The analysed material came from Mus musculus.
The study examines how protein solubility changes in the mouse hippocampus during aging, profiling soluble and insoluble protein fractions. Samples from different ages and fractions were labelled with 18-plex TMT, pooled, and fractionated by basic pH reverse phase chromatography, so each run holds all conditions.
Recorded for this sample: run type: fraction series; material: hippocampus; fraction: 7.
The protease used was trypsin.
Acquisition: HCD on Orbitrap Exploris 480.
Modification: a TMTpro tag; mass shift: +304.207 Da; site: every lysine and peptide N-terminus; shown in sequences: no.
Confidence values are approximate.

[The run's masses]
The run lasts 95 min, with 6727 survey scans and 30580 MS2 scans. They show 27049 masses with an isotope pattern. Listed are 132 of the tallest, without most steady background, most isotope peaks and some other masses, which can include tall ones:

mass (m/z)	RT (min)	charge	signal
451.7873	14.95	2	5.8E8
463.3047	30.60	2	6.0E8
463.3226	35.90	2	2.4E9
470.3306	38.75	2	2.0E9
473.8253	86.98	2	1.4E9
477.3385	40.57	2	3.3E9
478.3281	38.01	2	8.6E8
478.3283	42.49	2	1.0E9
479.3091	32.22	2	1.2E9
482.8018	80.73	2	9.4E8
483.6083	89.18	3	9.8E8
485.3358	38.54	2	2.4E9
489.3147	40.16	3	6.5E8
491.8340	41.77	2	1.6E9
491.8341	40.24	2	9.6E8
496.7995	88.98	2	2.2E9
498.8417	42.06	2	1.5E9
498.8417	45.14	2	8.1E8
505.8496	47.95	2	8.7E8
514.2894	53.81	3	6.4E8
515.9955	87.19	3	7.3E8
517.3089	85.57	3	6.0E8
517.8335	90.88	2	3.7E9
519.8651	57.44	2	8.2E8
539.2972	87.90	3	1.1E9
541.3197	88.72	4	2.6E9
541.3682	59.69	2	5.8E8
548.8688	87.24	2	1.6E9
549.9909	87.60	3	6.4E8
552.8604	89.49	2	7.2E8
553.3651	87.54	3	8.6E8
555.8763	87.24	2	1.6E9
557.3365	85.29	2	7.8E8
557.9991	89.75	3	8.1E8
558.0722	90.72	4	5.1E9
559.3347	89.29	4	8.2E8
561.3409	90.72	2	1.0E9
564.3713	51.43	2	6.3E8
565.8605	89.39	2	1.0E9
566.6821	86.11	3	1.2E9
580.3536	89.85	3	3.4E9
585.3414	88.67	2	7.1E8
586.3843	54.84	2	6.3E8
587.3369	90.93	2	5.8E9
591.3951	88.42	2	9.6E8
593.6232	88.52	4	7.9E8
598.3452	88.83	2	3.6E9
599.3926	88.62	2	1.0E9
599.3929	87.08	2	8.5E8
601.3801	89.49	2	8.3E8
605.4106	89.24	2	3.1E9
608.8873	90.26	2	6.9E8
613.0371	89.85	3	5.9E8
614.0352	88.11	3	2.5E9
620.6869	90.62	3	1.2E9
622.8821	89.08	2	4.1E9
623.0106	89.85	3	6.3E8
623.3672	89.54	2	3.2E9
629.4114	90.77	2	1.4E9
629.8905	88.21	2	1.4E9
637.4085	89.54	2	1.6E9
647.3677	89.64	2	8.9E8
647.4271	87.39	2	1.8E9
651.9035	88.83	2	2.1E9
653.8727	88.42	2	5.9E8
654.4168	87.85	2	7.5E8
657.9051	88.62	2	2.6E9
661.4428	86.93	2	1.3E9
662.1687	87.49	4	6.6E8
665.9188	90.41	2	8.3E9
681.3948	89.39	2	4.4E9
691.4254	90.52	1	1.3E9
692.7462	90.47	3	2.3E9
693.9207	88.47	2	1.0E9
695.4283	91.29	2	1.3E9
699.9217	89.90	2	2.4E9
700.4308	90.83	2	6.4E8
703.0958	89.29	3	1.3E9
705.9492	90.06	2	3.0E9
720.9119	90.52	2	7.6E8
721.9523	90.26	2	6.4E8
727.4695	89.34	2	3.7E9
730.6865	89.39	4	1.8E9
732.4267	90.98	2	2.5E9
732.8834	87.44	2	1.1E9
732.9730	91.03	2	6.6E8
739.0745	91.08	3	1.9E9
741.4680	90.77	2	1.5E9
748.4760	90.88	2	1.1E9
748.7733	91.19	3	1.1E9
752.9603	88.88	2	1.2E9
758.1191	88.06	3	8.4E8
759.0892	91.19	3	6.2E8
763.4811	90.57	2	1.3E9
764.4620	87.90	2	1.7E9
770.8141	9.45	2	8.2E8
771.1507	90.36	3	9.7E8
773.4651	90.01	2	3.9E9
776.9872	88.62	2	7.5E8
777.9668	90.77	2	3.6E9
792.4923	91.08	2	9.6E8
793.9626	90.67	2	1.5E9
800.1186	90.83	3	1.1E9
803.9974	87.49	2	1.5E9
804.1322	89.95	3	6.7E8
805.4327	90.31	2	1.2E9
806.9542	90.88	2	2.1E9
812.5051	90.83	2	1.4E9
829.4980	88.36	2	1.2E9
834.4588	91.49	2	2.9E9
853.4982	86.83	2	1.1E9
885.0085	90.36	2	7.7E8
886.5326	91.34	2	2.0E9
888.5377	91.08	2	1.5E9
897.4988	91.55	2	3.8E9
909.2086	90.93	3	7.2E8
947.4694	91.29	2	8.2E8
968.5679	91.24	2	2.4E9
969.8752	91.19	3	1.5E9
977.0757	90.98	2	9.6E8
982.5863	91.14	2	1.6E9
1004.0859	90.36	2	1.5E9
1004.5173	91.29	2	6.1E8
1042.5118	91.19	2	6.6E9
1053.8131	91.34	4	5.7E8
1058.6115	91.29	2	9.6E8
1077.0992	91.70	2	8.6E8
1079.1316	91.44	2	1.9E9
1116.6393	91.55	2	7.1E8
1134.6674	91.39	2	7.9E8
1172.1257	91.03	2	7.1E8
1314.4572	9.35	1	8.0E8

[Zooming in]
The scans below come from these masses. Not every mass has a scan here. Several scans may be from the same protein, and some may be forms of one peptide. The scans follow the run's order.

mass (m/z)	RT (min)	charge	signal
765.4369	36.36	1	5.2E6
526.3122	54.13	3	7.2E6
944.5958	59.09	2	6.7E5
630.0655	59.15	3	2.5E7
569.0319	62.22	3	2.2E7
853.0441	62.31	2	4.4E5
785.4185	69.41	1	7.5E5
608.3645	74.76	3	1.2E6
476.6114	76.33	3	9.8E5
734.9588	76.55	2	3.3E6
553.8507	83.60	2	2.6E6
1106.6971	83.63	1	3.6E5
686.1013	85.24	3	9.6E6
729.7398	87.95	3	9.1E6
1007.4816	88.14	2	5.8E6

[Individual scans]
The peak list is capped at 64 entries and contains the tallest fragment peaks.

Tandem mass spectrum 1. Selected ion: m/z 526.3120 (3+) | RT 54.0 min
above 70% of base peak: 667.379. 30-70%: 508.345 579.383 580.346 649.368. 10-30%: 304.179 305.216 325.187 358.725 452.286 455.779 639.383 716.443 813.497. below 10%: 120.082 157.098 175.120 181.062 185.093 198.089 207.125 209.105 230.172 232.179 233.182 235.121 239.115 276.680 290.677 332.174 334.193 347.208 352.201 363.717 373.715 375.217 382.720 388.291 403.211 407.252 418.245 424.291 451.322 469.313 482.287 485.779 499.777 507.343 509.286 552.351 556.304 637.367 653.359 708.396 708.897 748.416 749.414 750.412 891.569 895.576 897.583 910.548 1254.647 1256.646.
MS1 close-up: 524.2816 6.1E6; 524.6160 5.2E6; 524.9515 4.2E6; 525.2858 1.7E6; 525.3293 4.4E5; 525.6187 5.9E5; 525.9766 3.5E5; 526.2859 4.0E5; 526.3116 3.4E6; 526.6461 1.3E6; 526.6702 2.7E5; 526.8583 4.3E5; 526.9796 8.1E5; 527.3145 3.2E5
Best candidate: FQSPPHAGK
Est. probability: 99%
Identified fragments: Imm-F = 120.08 | internal-SP-CO = 157.10 | internal-SP = 185.09 | internal-PH-CO = 207.13 | internal-HA = 209.11 | internal-PH = 235.12 | intact tag = 305.22 | internal-PPH = 332.17 | y4++ = 358.73 | internal-PPHA = 403.21 | y5++ = 407.25 | a1 = 424.29 | y1 = 451.32 | b1 = 452.29 | y6++ = 455.78 | b6++ = 499.78 | y2 = 508.35 | a2 = 552.35 | y3 = 579.38 | b2 = 580.35 | a3 = 639.38 | b3-H2O = 649.37 | b3 = 667.38 | y4 = 716.44 | y5 = 813.50 | y6 = 910.55

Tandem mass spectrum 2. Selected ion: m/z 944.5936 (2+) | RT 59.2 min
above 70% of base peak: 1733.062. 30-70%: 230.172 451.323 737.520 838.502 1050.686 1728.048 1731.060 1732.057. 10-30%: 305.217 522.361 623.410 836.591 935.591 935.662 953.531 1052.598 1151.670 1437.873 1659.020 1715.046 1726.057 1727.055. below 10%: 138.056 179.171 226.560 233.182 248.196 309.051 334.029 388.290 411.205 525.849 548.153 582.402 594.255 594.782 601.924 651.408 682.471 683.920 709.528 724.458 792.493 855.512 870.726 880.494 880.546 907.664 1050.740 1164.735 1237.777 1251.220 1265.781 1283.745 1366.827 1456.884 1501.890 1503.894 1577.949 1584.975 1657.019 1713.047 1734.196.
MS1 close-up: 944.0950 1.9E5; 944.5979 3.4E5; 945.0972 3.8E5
Best candidate: KVVDNTTAK
Est. probability: 99%
Identified fragments: intact tag = 305.22 | y1 = 451.32 | y2 = 522.36 | b4++ = 525.85 | y3 = 623.41 | b7++ = 683.92 | a1 = 709.53 | y4 = 724.46 | b1 = 737.52 | b2 = 836.59 | y5 = 838.50 | a3 = 907.66 | p-H2O++ = 935.59 | b3 = 935.66 | y6 = 953.53 | b4 = 1050.69 | y7 = 1052.60 | y8 = 1151.67 | b5 = 1164.74 | a6 = 1237.78 | b6 = 1265.78 | b7 = 1366.83 | b8 = 1437.87

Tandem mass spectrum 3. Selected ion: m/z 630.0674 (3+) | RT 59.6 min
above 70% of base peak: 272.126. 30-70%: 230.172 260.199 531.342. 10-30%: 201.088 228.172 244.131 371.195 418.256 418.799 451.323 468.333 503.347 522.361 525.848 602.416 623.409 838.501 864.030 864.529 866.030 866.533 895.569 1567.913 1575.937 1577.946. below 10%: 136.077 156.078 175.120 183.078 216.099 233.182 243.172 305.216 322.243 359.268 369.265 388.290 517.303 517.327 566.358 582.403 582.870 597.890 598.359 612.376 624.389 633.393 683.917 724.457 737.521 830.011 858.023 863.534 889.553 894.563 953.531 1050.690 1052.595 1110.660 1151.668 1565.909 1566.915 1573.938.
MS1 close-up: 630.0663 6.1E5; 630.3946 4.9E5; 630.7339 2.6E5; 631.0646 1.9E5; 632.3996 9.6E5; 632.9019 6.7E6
Same neutral mass as scan 2, at another charge and at about the same time. Recurring here: scan 2's y1, y2, y3, y4, y5, y6, y7 and y8.
Best candidate: KVVDNTTAK
Est. probability: 99%
Identified fragments: intact tag = 305.22 | b1++ = 369.27 | b2++ = 418.80 | y1 = 451.32 | b3++ = 468.33 | y2 = 522.36 | b4++ = 525.85 | b5++ = 582.87 | y3 = 623.41 | p-NH3+++ = 624.39 | b6++ = 633.39 | b7++ = 683.92 | y4 = 724.46 | b1 = 737.52 | y5 = 838.50 | y6 = 953.53 | b4 = 1050.69 | y7 = 1052.60 | y8 = 1151.67

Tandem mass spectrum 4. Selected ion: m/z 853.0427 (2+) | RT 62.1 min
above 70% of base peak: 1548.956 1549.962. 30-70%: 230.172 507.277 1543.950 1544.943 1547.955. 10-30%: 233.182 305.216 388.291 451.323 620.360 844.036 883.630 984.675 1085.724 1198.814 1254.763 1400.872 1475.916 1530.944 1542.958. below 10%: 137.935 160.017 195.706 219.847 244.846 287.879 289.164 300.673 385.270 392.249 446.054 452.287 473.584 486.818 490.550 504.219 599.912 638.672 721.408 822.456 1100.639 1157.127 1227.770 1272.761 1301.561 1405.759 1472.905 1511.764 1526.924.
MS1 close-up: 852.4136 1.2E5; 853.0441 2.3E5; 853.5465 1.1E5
Best candidate: SDLTTKK
Est. probability: 99%
Identified fragments: intact tag = 305.22 | b1 = 392.25 | y1 = 451.32 | b2 = 507.28 | y5++ = 599.91 | b3 = 620.36 | b4 = 721.41 | b5 = 822.46 | p-H2O++ = 844.04 | y2 = 883.63 | y3 = 984.68 | y4 = 1085.72 | y5 = 1198.81 | b6 = 1254.76

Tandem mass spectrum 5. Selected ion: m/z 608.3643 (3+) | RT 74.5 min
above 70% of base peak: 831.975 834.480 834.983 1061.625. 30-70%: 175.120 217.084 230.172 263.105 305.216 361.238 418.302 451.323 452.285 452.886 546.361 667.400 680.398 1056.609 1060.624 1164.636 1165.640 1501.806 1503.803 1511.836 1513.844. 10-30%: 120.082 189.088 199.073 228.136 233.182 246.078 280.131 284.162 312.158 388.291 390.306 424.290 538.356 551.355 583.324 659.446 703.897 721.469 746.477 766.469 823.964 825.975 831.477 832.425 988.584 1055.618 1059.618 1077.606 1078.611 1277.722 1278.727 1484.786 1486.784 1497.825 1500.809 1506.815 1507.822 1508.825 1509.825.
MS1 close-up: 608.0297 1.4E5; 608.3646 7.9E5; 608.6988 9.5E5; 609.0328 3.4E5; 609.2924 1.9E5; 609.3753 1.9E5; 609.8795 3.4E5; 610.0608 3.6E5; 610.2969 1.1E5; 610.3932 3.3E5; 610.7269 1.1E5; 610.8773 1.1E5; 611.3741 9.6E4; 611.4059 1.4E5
Best candidate: LQLSGPSDNKR
Est. probability: 99%
Identified fragments: y1 = 175.12 | intact tag = 305.22 | y3++ = 361.24 | a1 = 390.31 | b1 = 418.30 | b2 = 546.36 | b3 = 659.45 | y3 = 721.47 | b4 = 746.48 | y7 = 1077.61 | y8 = 1164.64 | y8 isotope = 1165.64 | y9 = 1277.72 | y9 isotope = 1278.73

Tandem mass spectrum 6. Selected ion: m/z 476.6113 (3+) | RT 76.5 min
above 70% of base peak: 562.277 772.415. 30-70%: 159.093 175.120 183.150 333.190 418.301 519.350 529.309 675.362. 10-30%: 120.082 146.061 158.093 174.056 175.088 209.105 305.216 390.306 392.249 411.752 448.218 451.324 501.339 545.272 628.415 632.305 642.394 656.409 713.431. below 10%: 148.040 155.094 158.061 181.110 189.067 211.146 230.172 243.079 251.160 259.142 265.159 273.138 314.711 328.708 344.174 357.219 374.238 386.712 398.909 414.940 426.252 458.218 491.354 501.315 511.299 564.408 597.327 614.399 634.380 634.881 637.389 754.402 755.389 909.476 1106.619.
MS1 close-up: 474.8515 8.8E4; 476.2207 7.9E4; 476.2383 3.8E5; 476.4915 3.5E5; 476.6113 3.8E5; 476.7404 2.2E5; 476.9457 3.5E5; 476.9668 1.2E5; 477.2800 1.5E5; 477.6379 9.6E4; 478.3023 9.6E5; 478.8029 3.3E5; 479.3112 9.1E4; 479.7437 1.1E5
Best candidate: LTHPISNWR
Est. probability: 99%
Identified fragments: y1-NH3 = 158.09 | Imm-W = 159.09 | y1 = 175.12 | internal-PI-CO = 183.15 | internal-PI = 211.15 | intact tag = 305.22 | b3++ = 328.71 | y2-NH3 = 344.17 | y6++ = 386.71 | a1 = 390.31 | b1 = 418.30 | y3-NH3 = 458.22 | a2 = 491.35 | b2-H2O = 501.34 | b2 = 519.35 | y4 = 562.28 | a3 = 628.42 | b3 = 656.41 | y5 = 675.36 | y6-H2O = 754.40 | y6-NH3 = 755.39 | y6 = 772.42 | y7 = 909.48

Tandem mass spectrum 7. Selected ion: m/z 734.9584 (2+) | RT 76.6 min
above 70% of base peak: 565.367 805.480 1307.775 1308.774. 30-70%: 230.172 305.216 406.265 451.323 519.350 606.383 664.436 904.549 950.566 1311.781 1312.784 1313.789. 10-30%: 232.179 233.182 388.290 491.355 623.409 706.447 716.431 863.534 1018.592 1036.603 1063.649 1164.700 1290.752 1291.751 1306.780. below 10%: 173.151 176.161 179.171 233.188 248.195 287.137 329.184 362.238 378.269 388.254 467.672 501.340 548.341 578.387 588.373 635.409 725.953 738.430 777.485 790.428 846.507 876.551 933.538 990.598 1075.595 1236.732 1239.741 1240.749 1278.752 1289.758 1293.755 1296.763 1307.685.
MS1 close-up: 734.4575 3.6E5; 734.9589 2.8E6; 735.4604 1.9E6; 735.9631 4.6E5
Best candidate: TISQAVNK
Est. probability: 99%
Identified fragments: internal-SQA = 287.14 | intact tag = 305.22 | internal-ISQ = 329.18 | a1 = 378.27 | b1 = 406.27 | y1 = 451.32 | a2 = 491.36 | b2-H2O = 501.34 | b2 = 519.35 | y2-NH3 = 548.34 | y2 = 565.37 | a3 = 578.39 | b3-H2O = 588.37 | b3 = 606.38 | y3 = 664.44 | b4-H2O = 716.43 | p-H2O++ = 725.95 | a5 = 777.49 | b5 = 805.48 | y5-NH3 = 846.51 | y5 = 863.53 | a6 = 876.55 | b6 = 904.55 | y6-NH3 = 933.54 | y6 = 950.57 | a7 = 990.60 | b7 = 1018.59 | y7 = 1063.65

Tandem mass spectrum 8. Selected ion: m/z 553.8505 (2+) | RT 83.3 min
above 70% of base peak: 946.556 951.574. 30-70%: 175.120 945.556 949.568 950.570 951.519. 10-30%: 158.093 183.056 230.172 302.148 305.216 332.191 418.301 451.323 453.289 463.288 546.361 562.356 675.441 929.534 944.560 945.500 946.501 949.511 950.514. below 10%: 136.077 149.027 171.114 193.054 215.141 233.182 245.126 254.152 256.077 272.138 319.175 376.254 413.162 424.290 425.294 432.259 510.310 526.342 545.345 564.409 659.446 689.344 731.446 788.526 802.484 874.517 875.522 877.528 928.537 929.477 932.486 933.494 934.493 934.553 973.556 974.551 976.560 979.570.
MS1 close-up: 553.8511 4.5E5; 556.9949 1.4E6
Best candidate: ASVLLGSR
Est. probability: 99%
Identified fragments: y1-NH3 = 158.09 | y1 = 175.12 | y2-NH3 = 245.13 | y3-NH3 = 302.15 | intact tag = 305.22 | y3 = 319.18 | b1 = 376.25 | y4 = 432.26 | b2 = 463.29 | y5 = 545.35 | b3 = 562.36 | b4 = 675.44 | y7 = 731.45 | b5 = 788.53

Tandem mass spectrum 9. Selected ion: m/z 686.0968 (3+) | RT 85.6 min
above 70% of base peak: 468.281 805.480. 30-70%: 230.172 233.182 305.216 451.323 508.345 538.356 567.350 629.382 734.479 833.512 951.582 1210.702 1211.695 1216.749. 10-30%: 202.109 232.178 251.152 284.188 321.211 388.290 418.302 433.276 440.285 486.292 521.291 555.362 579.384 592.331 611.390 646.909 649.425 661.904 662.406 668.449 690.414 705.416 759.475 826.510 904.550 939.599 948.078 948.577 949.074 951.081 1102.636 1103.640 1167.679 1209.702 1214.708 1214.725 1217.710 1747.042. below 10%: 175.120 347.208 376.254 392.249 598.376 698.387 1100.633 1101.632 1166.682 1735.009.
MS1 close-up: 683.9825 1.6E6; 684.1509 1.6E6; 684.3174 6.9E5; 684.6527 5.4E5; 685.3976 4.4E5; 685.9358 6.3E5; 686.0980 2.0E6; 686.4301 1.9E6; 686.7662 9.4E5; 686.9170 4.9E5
Best candidate: TDALGKQPVSK
Est. probability: 90%
Identified fragments: intact tag = 305.22 | y1 = 451.32 | b2 = 521.29 | y2 = 538.36 | b3 = 592.33 | b7++ = 661.90 | b7++ isotope = 662.41 | b4 = 705.42 | y4 = 734.48

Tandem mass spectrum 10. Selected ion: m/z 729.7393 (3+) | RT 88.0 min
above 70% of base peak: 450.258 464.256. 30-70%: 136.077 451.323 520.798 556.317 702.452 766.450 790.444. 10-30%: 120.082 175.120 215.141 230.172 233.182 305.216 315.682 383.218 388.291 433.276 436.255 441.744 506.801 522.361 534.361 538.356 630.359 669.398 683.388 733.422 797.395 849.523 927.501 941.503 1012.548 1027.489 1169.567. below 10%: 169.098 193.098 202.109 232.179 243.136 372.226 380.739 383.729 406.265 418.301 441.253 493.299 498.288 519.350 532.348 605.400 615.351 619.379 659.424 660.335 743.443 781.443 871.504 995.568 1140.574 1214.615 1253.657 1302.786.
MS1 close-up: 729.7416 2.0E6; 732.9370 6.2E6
Best candidate: QVSNGHIAYFPAM[Oxidation]K
Est. probability: 98%
Identified fragments: Imm-F = 120.08 | Imm-Y = 136.08 | internal-PA = 169.10 | intact tag = 305.22 | y4++ = 383.73 | b1 = 433.28 | y1 = 451.32 | b6++ = 464.26 | b7++ = 520.80 | b2 = 532.35 | y2-CH4SO = 534.36 | b8++ = 556.32 | y3-CH4SO = 605.40 | b3 = 619.38 | y3 = 669.40 | y4-CH4SO = 702.45 | b4 = 733.42 | y4 = 766.45 | b5 = 790.44 | y5-CH4SO = 849.52 | b6 = 927.50

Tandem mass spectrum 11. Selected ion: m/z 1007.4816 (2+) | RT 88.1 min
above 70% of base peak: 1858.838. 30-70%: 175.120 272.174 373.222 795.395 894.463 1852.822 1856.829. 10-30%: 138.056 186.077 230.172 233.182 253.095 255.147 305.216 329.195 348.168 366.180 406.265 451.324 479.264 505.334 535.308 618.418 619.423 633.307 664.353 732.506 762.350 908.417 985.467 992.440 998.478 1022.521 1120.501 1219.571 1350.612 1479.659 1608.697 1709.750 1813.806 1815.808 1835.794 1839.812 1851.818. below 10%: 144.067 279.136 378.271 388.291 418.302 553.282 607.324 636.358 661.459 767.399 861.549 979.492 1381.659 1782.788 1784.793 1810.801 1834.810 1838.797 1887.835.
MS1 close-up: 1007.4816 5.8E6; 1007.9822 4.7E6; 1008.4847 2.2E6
Best candidate: TEEMVQTEEMETPR
Est. probability: 99%
Identified fragments: y1 = 175.12 | y2-NH3 = 255.15 | y2 = 272.17 | intact tag = 305.22 | y3 = 373.22 | a1 = 378.27 | b1 = 406.27 | b2 = 535.31 | y5 = 633.31 | a3 = 636.36 | b3 = 664.35 | y6 = 762.35 | a4 = 767.40 | b4 = 795.40 | b5 = 894.46 | y8 = 992.44 | p-H2O++ = 998.48 | b6 = 1022.52 | y9 = 1120.50 | y10 = 1219.57 | y11 = 1350.61 | b9 = 1381.66 | y12 = 1479.66 | y13 = 1608.70

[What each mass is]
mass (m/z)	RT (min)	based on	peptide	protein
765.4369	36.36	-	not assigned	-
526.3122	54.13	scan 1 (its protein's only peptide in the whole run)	FQSPPHAGK	Skt (rests on one peptide)
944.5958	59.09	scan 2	KVVDNTTAK	Rab1b
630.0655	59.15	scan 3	KVVDNTTAK	Rab1b
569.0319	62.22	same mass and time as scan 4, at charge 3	SDLTTKK	Rab1b
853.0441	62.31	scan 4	SDLTTKK	Rab1b
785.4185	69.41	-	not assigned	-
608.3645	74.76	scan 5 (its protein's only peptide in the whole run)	LQLSGPSDNKR	Fam171a2 (rests on one peptide)
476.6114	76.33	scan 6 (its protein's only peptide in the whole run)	LTHPISNWR	Lpcat2 (rests on one peptide)
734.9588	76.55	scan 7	TISQAVNK	Nckap1
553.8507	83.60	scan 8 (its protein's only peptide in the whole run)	ASVLLGSR	Nup93 (rests on one peptide)
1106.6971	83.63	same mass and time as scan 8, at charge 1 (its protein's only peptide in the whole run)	ASVLLGSR	Nup93 (rests on one peptide)
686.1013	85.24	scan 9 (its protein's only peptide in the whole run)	TDALGKQPVSK	Atpaf1 (rests on one peptide)
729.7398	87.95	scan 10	QVSNGHIAYFPAM[Oxidation]K	Nckap1
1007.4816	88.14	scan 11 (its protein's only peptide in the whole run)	TEEMVQTEEMETPR	Bag1 (rests on one peptide)

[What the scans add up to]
- Scans 2, 3 and 4: 2 peptides of Ras-related protein Rab-1B (Rab1b, Q9D1G1). These scans cover residues 123-137 of its 201 residues.
- Scans 7 and 10: 2 peptides of Nck-associated protein 1 (Nckap1, P28660). These scans cover residues 636-643 and 799-812 of its 1128 residues.